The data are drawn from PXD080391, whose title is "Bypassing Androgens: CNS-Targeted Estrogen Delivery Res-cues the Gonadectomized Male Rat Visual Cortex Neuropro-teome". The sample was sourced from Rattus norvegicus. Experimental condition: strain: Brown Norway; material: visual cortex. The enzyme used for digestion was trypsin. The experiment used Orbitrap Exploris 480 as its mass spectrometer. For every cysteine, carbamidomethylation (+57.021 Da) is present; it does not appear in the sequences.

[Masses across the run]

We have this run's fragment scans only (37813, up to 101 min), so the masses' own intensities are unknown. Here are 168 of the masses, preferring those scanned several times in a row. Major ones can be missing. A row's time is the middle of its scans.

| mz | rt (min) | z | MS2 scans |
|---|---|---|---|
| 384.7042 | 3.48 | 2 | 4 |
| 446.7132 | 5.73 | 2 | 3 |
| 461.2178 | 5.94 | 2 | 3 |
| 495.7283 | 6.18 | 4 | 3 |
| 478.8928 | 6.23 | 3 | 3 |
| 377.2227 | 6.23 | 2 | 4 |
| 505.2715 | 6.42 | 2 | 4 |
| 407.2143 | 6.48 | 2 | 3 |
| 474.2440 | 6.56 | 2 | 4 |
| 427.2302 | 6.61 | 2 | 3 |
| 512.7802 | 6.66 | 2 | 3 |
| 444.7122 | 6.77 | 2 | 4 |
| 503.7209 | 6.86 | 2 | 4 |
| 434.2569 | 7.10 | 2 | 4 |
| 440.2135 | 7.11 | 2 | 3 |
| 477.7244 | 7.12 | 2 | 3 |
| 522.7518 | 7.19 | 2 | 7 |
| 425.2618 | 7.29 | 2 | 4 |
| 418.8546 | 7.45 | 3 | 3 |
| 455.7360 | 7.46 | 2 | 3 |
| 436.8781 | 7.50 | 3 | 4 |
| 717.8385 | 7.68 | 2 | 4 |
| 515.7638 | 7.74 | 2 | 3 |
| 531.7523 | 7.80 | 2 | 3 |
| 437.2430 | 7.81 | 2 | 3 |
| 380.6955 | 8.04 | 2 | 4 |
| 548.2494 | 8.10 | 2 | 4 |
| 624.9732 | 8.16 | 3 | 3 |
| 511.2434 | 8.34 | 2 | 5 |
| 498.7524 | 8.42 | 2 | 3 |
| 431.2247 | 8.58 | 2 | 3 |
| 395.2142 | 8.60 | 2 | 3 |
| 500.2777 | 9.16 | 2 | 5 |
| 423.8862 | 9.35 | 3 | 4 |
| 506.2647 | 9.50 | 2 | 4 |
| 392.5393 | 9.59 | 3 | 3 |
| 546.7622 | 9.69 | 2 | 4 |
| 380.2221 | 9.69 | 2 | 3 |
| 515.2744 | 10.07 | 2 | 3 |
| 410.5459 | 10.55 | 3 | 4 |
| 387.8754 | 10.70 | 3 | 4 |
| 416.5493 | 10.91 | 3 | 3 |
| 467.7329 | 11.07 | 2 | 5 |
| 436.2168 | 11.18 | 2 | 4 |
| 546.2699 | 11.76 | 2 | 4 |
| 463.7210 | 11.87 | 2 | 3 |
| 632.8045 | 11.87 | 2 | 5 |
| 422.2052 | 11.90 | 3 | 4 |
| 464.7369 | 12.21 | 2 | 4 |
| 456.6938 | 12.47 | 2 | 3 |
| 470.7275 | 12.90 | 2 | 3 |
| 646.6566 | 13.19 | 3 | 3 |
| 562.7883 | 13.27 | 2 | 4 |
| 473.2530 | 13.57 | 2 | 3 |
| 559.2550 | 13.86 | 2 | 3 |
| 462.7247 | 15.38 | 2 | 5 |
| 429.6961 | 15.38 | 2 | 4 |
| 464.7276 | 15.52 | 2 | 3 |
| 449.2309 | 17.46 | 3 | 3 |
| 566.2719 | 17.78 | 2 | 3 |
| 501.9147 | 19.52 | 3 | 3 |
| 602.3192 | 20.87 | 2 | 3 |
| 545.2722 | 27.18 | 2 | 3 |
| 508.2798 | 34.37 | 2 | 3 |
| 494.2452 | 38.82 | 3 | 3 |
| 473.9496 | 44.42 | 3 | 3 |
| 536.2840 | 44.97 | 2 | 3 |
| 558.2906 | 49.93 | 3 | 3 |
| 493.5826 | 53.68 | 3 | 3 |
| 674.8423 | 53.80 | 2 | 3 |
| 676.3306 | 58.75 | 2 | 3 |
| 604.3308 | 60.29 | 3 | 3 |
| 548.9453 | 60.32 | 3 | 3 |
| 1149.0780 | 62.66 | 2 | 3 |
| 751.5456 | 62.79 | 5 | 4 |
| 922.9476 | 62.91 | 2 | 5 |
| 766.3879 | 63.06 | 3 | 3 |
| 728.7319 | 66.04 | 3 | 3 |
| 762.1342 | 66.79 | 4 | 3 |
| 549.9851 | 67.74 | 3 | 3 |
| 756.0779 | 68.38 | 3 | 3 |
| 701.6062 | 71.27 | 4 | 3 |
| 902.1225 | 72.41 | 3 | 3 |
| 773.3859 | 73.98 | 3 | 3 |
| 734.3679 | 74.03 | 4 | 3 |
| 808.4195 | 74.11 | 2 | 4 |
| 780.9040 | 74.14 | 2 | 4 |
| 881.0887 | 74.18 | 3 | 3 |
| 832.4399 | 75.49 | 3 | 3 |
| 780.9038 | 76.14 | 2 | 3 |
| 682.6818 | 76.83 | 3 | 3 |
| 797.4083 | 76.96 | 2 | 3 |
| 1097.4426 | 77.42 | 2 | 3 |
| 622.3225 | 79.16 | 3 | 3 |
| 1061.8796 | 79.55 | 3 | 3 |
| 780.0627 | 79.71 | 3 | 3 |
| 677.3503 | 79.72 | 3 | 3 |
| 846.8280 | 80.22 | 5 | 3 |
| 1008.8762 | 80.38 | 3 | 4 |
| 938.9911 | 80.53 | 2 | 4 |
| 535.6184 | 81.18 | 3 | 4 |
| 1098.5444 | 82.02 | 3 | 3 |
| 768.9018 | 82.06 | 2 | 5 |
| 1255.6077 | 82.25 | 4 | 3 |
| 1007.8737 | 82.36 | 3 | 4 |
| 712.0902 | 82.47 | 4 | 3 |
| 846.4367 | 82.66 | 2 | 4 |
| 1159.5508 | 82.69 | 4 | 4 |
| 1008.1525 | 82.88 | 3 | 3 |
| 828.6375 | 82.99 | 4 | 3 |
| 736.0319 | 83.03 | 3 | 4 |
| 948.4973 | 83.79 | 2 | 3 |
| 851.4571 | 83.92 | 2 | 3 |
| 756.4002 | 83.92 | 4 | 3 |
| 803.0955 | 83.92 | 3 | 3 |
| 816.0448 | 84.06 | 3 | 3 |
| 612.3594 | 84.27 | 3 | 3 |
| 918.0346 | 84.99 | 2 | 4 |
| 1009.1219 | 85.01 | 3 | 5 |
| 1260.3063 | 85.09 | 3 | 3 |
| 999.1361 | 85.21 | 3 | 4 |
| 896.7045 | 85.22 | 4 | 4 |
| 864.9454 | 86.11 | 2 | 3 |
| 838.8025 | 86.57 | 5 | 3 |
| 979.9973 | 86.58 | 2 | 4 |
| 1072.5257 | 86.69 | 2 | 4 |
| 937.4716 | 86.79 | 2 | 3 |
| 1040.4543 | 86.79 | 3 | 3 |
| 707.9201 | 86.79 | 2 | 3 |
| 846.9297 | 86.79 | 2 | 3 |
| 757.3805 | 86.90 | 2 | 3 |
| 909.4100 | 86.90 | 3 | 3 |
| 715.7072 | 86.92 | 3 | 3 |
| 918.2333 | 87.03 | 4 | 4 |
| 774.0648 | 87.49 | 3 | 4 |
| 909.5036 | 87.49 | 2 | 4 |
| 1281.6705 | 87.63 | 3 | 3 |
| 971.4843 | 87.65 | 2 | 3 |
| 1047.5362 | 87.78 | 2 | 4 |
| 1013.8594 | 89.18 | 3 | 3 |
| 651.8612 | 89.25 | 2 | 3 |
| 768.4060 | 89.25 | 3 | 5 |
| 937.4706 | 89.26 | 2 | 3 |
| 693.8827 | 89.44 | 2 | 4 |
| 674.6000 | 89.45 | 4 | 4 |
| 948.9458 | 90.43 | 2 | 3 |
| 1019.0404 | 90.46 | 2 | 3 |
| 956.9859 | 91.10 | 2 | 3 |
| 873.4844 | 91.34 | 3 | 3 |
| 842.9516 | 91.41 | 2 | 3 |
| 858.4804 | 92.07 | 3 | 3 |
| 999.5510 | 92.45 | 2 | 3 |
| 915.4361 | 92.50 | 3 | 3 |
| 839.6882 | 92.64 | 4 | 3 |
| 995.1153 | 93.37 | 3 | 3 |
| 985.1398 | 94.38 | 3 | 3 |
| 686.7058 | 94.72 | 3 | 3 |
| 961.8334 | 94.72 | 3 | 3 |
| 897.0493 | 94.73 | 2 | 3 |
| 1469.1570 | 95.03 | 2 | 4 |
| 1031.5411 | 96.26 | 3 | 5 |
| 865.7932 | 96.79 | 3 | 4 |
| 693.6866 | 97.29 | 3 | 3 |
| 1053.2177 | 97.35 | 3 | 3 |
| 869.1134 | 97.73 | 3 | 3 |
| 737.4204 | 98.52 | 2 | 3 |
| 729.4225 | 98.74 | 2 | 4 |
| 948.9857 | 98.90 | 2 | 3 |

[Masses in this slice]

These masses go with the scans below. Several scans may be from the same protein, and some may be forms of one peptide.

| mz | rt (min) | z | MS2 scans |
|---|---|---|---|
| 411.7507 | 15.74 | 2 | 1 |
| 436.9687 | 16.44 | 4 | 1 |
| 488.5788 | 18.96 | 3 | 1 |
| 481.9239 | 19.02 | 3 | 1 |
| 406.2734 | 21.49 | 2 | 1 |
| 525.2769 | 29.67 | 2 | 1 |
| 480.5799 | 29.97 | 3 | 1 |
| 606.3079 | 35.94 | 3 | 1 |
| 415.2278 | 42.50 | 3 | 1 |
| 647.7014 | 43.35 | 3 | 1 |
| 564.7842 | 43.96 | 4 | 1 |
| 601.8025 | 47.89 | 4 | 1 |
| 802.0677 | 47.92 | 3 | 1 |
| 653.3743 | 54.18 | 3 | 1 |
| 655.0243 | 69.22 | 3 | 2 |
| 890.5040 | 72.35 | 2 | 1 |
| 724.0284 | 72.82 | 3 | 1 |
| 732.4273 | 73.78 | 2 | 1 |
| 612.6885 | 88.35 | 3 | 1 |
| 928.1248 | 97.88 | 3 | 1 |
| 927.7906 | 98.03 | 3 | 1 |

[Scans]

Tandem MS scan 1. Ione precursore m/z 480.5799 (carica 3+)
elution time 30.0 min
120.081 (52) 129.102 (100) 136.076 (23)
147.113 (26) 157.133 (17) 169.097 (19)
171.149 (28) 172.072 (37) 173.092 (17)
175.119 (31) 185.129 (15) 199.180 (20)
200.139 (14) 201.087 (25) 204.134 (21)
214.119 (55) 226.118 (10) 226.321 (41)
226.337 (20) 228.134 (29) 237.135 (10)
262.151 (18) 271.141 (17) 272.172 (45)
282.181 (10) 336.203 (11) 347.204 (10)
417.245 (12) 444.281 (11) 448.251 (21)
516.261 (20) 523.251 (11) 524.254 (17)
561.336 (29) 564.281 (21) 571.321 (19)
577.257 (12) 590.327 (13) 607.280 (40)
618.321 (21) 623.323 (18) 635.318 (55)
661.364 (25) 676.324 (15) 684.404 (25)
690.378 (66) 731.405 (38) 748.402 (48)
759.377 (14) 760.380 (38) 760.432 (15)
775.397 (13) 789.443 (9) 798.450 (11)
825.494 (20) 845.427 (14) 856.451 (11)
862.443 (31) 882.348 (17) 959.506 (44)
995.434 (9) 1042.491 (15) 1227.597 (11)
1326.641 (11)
Match: LLGNPGSEDREPR
Confidence: 90%
Explained peaks:
272.17 → y2
607.28 → y11++
175.12 → y1
199.18 → a2
1042.49 → y9
1326.64 → y12

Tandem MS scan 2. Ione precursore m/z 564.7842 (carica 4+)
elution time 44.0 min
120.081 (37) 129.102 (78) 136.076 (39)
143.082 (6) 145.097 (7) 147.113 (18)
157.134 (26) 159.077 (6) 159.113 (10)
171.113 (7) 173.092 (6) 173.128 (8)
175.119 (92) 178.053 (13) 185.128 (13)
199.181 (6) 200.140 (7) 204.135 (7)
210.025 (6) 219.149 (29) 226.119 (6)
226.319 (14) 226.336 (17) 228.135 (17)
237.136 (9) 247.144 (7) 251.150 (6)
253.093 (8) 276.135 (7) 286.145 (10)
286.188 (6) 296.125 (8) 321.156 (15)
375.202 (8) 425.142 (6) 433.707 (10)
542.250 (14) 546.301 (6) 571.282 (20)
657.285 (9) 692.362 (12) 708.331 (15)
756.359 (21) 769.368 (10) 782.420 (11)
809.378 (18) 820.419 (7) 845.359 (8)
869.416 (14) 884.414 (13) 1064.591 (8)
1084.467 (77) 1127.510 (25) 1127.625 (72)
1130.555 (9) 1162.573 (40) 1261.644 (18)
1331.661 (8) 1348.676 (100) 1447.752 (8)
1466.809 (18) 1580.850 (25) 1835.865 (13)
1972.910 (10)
Match: ALVHDGDTVSVHRPSFYAER
Confidence: 99%
Explained peaks:
1348.68 → y11
175.12 → y1
1162.57 → y9
136.08 → immonium Y
120.08 → immonium F
157.13 → a2
809.38 → b8
1261.64 → y10
708.33 → b7
869.42 → y7
1835.87 → y16
185.13 → b2
1972.91 → y17
375.20 → y3
1331.66 → y11-NH3
1447.75 → y12
425.14 → int(HDGD)

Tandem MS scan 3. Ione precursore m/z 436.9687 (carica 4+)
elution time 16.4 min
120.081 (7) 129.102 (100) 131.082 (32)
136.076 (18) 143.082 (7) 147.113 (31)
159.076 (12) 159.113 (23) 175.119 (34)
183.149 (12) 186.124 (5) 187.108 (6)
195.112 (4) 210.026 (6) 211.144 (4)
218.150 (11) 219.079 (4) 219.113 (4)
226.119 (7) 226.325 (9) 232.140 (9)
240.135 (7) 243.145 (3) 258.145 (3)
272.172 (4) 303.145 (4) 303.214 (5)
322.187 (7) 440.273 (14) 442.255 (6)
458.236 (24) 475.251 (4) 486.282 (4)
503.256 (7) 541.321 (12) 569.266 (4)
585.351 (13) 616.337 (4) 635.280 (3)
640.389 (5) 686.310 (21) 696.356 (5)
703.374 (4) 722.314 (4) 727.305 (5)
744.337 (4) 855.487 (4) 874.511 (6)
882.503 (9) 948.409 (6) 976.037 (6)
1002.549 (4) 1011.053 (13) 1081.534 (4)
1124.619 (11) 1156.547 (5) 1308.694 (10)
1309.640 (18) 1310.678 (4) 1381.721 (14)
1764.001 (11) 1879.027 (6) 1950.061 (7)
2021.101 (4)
Match: PINKSEKPESCDNVK
Confidence: 90%
Explained peaks:
129.10 → y1-H2O
147.11 → y1
183.15 → a2
948.41 → y8
475.25 → y4
211.14 → b2
722.31 → y6
635.28 → y5

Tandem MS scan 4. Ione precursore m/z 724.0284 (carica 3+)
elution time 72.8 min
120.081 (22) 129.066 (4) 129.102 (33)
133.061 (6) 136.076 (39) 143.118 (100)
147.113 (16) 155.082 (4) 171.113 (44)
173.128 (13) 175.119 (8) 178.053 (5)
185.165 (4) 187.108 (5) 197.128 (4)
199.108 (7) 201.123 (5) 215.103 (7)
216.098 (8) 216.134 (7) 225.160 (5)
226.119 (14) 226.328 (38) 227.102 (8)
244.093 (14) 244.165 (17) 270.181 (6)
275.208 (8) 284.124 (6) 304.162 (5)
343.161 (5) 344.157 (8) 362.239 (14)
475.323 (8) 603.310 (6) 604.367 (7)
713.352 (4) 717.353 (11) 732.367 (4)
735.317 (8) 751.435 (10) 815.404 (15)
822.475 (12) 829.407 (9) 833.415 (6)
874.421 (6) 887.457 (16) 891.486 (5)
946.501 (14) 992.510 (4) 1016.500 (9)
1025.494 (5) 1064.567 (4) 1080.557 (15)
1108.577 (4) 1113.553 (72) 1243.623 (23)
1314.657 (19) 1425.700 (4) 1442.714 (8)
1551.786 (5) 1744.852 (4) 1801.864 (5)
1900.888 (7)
Match: unknown

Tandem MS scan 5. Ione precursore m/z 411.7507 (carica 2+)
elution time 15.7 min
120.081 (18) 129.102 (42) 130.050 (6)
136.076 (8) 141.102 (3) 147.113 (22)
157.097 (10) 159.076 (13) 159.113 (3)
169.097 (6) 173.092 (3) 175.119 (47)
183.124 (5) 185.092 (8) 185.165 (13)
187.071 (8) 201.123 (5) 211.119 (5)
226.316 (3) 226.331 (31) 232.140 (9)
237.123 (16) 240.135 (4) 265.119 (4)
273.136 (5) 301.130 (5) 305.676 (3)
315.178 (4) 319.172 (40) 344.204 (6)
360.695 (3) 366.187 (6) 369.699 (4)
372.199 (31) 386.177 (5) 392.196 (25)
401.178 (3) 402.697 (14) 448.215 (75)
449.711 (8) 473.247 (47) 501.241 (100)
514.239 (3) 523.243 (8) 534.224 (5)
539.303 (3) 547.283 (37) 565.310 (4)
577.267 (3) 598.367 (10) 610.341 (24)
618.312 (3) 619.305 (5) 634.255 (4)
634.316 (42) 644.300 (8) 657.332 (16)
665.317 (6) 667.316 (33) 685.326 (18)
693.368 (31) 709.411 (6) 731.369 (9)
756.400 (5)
Match: IVANHIR
Confidence: 90%
Explained peaks:
175.12 → y1
610.34 → y5
185.17 → a2
709.41 → y6
305.68 → y5++
539.30 → y4

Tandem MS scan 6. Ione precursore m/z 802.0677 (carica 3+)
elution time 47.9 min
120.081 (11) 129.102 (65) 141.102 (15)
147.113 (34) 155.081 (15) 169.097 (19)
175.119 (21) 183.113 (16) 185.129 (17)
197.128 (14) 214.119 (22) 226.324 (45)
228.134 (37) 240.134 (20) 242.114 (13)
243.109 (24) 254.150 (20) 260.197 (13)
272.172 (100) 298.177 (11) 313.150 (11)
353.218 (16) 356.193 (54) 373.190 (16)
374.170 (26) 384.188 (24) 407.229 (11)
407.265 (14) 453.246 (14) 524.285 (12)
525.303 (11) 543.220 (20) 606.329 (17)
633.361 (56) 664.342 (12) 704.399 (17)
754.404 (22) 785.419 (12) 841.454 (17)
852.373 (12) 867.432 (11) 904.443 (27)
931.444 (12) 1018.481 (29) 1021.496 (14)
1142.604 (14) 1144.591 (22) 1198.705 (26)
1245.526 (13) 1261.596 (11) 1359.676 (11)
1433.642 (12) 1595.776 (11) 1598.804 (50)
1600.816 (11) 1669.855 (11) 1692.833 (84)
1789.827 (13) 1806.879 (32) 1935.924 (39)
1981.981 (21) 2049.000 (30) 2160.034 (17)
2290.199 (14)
Match: LNQLENPPQREEDHAPEFIK
Confidence: 99%
Explained peaks:
1692.83 → y14
129.10 → y1-H2O
633.36 → y5
356.19 → b3
1935.92 → y16
228.13 → b2
147.11 → y1
1806.88 → y15
2049.00 → y17
374.17 → int(PEF)
841.45 → y7
2160.03 → y18-NH3
704.40 → y6
407.27 → y3
260.20 → y2
1595.78 → y13
120.08 → immonium F

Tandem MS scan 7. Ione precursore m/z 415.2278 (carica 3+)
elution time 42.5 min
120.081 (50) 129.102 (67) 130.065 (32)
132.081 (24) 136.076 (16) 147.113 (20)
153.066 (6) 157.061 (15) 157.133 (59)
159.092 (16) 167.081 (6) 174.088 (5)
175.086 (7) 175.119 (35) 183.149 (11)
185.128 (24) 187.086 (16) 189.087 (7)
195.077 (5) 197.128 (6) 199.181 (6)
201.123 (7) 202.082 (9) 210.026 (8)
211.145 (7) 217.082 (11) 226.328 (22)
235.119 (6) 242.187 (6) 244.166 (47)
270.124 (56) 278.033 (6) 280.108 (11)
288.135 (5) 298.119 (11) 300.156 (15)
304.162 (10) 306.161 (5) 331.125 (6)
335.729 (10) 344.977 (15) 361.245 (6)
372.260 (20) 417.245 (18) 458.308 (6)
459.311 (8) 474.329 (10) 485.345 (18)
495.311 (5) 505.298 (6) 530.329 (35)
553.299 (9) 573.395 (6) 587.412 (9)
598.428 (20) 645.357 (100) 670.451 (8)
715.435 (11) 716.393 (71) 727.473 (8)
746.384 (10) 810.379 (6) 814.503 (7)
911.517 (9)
Match: EWNSELIKPK
Confidence: 99%
Explained peaks:
129.10 → y1-H2O
244.17 → y2
598.43 → y5
147.11 → y1
372.26 → y3
485.35 → y4
159.09 → immonium W
298.12 → b2-H2O
911.52 → y8-NH3
727.47 → y6
814.50 → y7
288.14 → a2

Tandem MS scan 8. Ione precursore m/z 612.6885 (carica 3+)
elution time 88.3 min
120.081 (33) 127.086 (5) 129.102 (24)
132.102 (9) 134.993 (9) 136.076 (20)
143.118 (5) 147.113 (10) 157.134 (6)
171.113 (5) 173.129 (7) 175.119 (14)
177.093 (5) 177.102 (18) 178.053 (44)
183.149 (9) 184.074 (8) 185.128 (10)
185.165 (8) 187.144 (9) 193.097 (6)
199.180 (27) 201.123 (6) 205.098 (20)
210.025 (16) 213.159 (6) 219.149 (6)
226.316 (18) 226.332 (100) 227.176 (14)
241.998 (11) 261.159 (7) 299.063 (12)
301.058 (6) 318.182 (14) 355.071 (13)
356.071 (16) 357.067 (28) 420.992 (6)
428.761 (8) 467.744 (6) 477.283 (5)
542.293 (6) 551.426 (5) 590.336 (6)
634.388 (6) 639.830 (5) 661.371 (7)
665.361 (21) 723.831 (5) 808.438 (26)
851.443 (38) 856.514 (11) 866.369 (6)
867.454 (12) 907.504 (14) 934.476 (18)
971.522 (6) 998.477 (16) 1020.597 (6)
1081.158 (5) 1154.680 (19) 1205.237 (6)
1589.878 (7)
Match: no confident match

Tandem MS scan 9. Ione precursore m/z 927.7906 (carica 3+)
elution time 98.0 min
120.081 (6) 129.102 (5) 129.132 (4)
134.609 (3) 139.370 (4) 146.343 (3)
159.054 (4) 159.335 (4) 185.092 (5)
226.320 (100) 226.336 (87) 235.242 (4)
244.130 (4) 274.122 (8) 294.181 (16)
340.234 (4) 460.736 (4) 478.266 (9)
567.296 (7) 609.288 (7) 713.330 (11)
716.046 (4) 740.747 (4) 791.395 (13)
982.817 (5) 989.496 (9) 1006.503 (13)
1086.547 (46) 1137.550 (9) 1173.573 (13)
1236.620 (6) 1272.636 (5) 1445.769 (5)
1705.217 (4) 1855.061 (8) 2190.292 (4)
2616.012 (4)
Match: LCPPVPGQALMDMVVSPPTPSEPSFK
Confidence: 90%
Explained peaks:
1086.55 → y10
294.18 → y2
1173.57 → y11
791.40 → y7
478.27 → y4
989.50 → y9
274.12 → b2
567.30 → b5
609.29 → int(PPTPSE)
120.08 → immonium F
129.10 → y1-H2O
1272.64 → y12

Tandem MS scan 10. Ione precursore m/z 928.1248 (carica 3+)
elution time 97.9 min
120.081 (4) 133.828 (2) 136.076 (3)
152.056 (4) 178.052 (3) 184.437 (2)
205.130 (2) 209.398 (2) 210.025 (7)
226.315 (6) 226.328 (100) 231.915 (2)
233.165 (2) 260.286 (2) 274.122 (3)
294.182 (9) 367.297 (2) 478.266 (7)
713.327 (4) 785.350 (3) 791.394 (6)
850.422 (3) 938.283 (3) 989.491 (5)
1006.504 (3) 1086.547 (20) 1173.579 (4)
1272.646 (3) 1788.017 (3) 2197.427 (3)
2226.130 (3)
Match: LCPPVPGQALMDMVVSPPTPSEPSFK picked at isotope +1
Confidence: 60%
Other possibilities: LCPPVPGQ[Deamidated]ALMDMVVSPPTPSEPSFK 30%
Explained peaks (first sequence):
1086.55 → y10
294.18 → y2
478.27 → y4
791.39 → y7
989.49 → y9
120.08 → immonium F
1173.58 → y11
1272.65 → y12
274.12 → b2

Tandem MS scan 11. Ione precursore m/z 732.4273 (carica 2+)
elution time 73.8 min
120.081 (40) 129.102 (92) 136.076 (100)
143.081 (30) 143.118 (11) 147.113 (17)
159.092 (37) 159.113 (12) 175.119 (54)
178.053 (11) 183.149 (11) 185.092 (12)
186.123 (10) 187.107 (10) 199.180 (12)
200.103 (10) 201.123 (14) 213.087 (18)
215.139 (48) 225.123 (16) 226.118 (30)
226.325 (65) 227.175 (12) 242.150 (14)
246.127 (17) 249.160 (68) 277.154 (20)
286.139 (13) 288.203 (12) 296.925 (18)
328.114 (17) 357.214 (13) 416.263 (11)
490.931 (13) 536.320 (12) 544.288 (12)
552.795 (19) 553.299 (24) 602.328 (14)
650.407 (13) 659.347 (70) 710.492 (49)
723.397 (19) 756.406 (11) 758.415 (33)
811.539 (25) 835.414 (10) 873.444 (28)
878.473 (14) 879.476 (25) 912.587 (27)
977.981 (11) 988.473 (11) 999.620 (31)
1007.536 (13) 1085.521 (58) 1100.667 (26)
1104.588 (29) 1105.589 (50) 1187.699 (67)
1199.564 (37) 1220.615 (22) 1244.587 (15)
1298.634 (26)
Match: LYSTSTTPLVLLR
Confidence: 99%
Explained peaks:
136.08 → immonium Y
249.16 → a2
1187.70 → y11
175.12 → y1
710.49 → y6
999.62 → y9
912.59 → y8
1100.67 → y10
811.54 → y7
277.15 → b2
288.20 → y2

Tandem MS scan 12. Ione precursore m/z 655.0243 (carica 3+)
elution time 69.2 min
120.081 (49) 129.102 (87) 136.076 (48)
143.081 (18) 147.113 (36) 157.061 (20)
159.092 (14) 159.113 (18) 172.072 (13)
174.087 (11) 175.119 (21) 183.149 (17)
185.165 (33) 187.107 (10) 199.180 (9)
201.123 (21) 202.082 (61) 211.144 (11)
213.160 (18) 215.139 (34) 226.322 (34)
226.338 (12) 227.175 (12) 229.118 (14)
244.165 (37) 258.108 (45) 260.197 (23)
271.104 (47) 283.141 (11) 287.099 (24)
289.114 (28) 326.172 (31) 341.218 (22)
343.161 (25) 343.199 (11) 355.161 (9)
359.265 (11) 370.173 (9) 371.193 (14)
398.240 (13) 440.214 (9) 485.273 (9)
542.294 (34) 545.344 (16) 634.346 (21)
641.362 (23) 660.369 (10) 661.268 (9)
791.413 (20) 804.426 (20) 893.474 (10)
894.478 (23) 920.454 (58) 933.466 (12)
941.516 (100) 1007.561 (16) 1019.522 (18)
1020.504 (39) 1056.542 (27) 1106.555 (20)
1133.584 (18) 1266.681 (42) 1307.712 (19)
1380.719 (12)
Match: AADLLVNPLDPQNADKIR
Confidence: 90%
Explained peaks:
941.52 → y8
258.11 → b3
1266.68 → y11
1056.54 → y9
175.12 → y1
143.08 → b2
371.19 → b4
1380.72 → y12
343.20 → a4
Probable second peptide in the scan: SNSVEMDWVLK, 2+, precursor 654.32. Ions: y1 147.11, b2 202.08, y2 260.20, b3 289.11, y3 359.27, y4 545.34, y5 660.37, y6 791.41, y7 920.45, y8 1019.52, y9 1106.56

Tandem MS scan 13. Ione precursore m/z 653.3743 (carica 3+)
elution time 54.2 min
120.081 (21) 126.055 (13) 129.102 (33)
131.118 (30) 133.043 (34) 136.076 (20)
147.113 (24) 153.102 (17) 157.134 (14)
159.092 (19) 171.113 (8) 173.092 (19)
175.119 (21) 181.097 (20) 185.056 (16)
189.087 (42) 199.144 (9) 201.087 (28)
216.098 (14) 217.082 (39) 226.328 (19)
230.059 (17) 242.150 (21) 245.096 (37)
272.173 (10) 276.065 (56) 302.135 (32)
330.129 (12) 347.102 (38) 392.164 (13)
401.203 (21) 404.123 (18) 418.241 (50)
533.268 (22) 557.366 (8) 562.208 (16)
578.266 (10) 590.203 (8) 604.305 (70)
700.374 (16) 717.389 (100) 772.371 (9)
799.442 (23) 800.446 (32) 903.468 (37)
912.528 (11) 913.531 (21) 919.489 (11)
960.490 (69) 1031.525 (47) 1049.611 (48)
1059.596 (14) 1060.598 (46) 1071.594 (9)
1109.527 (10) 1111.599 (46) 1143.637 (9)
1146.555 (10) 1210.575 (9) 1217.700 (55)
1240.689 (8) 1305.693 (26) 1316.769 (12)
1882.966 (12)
Match: LQSDVVVPAPQSHQVLIK
Confidence: 90%
Explained peaks:
1217.70 → y11
1049.61 → y9
129.10 → y1-H2O
147.11 → y1
242.15 → b2
1316.77 → y12
Probable second peptide in the scan: PM[Oxidation]FIVNTNVPR, 2+, precursor 652.35. Ions: y1 175.12, b2 245.10, y2 272.17, b3 392.16, y6 700.37, y7 799.44, y8 912.53, y9 1059.60

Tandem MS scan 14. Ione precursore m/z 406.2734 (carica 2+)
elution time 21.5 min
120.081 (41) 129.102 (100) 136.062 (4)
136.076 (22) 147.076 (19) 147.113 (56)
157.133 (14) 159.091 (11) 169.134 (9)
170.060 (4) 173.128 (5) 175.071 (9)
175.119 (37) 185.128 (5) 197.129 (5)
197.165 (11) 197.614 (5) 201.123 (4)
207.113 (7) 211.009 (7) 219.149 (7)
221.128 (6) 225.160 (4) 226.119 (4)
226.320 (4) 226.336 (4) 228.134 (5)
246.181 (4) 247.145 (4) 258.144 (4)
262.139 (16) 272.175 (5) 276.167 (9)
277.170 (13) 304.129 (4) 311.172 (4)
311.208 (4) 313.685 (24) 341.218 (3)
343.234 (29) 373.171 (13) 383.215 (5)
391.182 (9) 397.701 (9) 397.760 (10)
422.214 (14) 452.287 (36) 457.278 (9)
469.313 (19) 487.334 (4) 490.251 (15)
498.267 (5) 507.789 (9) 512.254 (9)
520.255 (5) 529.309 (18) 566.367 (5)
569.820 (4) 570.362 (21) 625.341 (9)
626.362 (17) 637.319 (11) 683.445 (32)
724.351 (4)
Match: KLLNPVK
Confidence: 80%
Other possibilities: KLINPVK 20%
Explained peaks (first sequence):
129.10 → y1-H2O
147.11 → y1
452.29 → b4-NH3
683.45 → y6
343.23 → y3
570.36 → y5
469.31 → b4
277.17 → y5-NH3++
397.76 → parent-NH3++
457.28 → y4
566.37 → b5
225.16 → b2-NH3
246.18 → y2
311.17 → int(NPV)
341.22 → int(LLN)

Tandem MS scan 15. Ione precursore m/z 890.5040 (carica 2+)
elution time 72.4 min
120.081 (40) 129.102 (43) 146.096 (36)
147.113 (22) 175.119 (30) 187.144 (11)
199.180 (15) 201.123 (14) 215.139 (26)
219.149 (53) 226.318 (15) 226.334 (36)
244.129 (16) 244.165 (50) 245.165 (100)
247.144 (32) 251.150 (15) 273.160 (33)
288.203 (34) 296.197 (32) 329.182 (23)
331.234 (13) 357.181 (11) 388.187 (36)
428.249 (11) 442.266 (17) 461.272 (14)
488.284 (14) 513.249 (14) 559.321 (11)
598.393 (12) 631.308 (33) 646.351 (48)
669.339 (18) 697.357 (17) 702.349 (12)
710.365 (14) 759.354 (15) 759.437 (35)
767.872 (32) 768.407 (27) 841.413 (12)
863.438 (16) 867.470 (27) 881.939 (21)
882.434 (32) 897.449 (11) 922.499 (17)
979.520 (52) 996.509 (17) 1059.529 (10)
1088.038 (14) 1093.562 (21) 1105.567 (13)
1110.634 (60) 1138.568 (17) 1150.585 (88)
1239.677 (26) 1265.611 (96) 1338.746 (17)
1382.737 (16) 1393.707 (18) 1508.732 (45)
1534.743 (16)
Match: ITVQVEPVCGVGVVVPK
Confidence: 90%
Explained peaks:
1110.63 → y11
244.17 → y2
129.10 → y1-H2O
296.20 → b3-H2O
1239.68 → y12
215.14 → b2
147.11 → y1
442.27 → b4
1338.75 → y13
598.39 → y6
187.14 → a2

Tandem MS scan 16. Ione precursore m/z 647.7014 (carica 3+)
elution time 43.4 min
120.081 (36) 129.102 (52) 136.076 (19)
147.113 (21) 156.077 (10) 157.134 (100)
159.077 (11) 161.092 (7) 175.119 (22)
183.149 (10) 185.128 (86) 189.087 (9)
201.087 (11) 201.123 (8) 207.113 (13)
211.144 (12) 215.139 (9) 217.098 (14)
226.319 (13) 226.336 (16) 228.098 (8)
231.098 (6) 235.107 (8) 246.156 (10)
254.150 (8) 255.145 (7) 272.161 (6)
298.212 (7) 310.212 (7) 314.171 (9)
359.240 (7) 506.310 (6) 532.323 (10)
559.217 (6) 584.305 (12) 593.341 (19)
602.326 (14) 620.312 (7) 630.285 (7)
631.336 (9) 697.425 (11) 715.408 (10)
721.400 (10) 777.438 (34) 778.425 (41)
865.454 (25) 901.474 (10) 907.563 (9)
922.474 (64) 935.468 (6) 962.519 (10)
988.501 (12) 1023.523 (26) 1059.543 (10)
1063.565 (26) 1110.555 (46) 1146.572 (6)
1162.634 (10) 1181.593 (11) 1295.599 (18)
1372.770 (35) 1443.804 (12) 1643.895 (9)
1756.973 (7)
Match: AILAEAPLVTGQPGPGHGKK
Confidence: 90%
Explained peaks:
157.13 → a2
185.13 → b2
129.10 → y1-H2O
1372.77 → y14
777.44 → y8
1063.57 → y11
147.11 → y1
1443.80 → y15
1162.63 → y12
962.52 → y10
1643.90 → y17
314.17 → int(LAE)
298.21 → b3
1756.97 → y18
310.21 → int(PLV)
255.15 → y5-NH3++

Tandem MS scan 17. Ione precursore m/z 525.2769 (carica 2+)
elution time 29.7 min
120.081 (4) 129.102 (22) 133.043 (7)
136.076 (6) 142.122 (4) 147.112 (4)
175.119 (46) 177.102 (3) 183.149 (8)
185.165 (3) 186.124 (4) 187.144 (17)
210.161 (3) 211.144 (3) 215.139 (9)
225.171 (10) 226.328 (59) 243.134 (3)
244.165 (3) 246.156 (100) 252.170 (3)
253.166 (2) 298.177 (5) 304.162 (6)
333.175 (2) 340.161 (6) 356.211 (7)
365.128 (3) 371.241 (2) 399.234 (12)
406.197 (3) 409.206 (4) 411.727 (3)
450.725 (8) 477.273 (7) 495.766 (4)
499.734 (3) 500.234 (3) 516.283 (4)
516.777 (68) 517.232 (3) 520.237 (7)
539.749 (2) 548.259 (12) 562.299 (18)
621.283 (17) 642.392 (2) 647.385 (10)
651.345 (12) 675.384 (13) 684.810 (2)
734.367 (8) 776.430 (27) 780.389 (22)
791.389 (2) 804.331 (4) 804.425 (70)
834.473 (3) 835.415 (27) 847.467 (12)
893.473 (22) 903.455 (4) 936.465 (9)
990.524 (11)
Match: ITTLTSEER
Confidence: 99%
Explained peaks:
175.12 → y1
835.42 → y7
621.28 → y5
187.14 → a2
215.14 → b2
936.47 → y8
734.37 → y6
520.24 → y4
304.16 → y2
298.18 → b3-H2O
409.21 → y7-H2O++
Probable second peptide in the scan: RIEYIEAR, 2+, precursor 525.29. Ions: y2 246.16, b3 399.23, b4 562.30, y5 651.35, b5 675.38, y6 780.39, b6 804.43, y7 893.47

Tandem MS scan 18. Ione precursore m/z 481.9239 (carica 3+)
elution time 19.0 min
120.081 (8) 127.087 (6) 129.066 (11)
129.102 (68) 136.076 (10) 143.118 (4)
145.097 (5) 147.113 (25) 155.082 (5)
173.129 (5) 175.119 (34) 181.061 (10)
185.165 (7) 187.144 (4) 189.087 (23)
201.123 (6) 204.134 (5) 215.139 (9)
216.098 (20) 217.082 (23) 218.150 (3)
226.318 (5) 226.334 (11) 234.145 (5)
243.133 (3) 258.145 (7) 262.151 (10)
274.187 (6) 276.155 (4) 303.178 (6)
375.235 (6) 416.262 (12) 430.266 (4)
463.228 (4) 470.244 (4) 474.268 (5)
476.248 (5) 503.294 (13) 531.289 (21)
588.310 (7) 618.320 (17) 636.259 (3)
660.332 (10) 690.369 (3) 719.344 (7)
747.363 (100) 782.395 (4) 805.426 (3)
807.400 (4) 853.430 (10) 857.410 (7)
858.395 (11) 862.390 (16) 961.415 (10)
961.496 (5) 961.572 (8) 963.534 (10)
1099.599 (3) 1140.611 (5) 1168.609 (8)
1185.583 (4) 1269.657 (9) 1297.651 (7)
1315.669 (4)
Match: QIRDIQREEEK
Confidence: 60%
Explained peaks:
129.10 → y1-H2O
147.11 → y1
1269.66 → a10
1168.61 → b9
1297.65 → b10
258.15 → y2-H2O
476.25 → parent-NH3+++
1140.61 → a9
1185.58 → y9-NH3
276.16 → y2

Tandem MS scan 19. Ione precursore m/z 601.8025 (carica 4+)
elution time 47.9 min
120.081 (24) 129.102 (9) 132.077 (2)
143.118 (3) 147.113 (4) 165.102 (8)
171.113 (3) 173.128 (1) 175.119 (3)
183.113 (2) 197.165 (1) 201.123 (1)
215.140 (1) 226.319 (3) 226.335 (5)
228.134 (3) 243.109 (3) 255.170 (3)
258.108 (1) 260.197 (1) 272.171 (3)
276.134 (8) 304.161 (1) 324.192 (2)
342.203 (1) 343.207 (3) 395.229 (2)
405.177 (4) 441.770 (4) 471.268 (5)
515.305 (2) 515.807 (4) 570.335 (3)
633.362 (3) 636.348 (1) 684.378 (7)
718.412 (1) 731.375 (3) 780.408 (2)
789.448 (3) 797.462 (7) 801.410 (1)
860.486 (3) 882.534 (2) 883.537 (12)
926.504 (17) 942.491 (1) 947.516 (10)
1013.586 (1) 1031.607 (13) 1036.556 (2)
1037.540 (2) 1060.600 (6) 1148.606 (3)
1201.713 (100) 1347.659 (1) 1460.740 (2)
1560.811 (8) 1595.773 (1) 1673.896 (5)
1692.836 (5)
The same neutral mass as scan 6, in a different charge state and at about the same time. The peaks in common include that scan's b2, y1, y2, y5, y13 and y14.
Match: LNQLENPPQREEDHAPEFIK
Confidence: 90%
Explained peaks:
120.08 → immonium F
129.10 → y1-H2O
1692.84 → y14
147.11 → y1
228.13 → b2
633.36 → y5
1595.77 → y13
260.20 → y2
Probable second peptide in the scan: FQELNVQAPR, 2+, precursor 601.32. Ions: y1 175.12, y2 272.17, b2 276.13, y3 343.21, b3 405.18, y4 471.27, y5 570.34, y6 684.38, b6 731.38, y7 797.46, y8 926.50

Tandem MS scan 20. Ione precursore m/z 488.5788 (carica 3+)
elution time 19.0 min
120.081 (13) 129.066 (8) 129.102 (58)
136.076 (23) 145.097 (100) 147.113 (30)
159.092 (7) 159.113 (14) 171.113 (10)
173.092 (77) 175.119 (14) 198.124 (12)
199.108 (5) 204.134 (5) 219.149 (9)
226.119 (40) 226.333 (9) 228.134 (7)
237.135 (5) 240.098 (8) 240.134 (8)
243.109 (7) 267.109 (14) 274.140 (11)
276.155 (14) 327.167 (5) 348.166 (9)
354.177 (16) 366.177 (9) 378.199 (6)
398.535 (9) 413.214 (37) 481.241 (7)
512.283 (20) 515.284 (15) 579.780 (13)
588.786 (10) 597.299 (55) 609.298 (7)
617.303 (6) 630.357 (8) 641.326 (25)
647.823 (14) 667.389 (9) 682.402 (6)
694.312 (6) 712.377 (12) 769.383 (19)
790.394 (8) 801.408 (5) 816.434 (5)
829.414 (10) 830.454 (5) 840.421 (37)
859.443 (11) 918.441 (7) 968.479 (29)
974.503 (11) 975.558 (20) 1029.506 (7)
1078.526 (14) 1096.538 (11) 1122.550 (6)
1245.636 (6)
Match: AAQAHEDIIHSSGK
Confidence: 90%
Explained peaks:
129.10 → y1-H2O
597.30 → y11++
147.11 → y1
274.14 → y3-NH3
588.79 → y11-NH3++
398.54 → y11+++
1122.55 → y10
378.20 → y4
204.13 → y2

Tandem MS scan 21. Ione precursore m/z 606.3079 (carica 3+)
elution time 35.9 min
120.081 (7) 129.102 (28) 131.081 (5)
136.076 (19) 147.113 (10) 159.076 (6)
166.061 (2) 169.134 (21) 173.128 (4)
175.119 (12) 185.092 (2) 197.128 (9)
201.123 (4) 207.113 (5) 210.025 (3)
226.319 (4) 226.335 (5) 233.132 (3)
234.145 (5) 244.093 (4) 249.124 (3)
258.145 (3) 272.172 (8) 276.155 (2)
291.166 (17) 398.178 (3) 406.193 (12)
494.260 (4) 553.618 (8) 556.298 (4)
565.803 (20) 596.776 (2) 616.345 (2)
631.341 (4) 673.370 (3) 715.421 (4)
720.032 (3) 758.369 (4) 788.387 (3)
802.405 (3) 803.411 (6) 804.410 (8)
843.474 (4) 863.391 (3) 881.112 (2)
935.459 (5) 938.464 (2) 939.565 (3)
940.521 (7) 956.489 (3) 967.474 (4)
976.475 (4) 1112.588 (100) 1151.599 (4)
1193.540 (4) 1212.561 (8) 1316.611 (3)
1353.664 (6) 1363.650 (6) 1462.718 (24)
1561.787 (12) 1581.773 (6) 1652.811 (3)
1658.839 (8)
Match: ASPVVEERPDKDFAEK
Confidence: 90%
Explained peaks:
129.10 → y1-H2O
1462.72 → y12
1561.79 → y13
147.11 → y1
1658.84 → y14
553.62 → y14+++
120.08 → immonium F
159.08 → b2
1363.65 → y11
131.08 → a2
494.26 → y4
258.15 → y2-H2O
276.16 → y2

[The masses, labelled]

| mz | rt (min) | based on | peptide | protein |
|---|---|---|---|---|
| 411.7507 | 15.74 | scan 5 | IVANHIR | Dnm3 |
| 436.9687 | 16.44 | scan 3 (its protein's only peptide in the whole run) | PINKSEKPESCDNVK | Kif3a (rests on one peptide) |
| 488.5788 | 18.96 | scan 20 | AAQAHEDIIHSSGK | Cryz |
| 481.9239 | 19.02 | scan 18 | QIRDIQREEEK (uncertain) | Chmp3, if the peptide is right |
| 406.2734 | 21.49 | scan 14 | KLLNPVK (I or L uncertain) | Fam107a (or a close relative) |
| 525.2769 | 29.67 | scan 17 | ITTLTSEER | Fam107a |
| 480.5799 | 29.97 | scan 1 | LLGNPGSEDREPR | Hsd17b8 |
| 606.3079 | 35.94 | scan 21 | ASPVVEERPDKDFAEK | Lrrfip1 |
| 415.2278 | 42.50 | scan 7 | EWNSELIKPK | Fam107a |
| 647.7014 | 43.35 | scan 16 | AILAEAPLVTGQPGPGHGKK | Pip5k1c |
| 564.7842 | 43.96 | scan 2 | ALVHDGDTVSVHRPSFYAER | Pip5k1c |
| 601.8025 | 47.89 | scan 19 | LNQLENPPQREEDHAPEFIK | Fam107a |
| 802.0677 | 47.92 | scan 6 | LNQLENPPQREEDHAPEFIK | Fam107a |
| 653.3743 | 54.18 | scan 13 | LQSDVVVPAPQSHQVLIK | Cryz |
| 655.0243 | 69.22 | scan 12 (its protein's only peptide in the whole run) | AADLLVNPLDPQNADKIR | Srpk2 (rests on one peptide) |
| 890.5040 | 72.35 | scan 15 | ITVQVEPVCGVGVVVPK | Pip5k1c |
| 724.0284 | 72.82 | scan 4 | unknown | - |
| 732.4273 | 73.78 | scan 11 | LYSTSTTPLVLLR | Coq6 |
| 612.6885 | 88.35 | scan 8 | unknown | - |
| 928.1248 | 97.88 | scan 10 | LCPPVPGQALMDMVVSPPTPSEPSFK picked at isotope +1 (uncertain) | Gpt |
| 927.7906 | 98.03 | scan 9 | LCPPVPGQALMDMVVSPPTPSEPSFK | Gpt |

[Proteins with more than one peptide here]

- Scans 2, 15 and 16: 3 peptides of Phosphatidylinositol 4-phosphate 5-kinase type-1 gamma (Pip5k1c, Q5I6B8). These scans cover residues 38-57, 415-434 and 573-589 of its 688 residues.
- Scans 6, 7, 14, 17 and 19: 4 peptides of Actin-associated protein FAM107A (Fam107a, M0R3K6). These scans cover residues 10-26, 94-113 and 121-129 of its 131 residues. 1 of the peptides could also come from a close relative.
- Scans 13 and 20: 2 peptides of Quinone oxidoreductase (Cryz, Q6AYT0). These scans cover residues 24-41 and 308-321 of its 329 residues.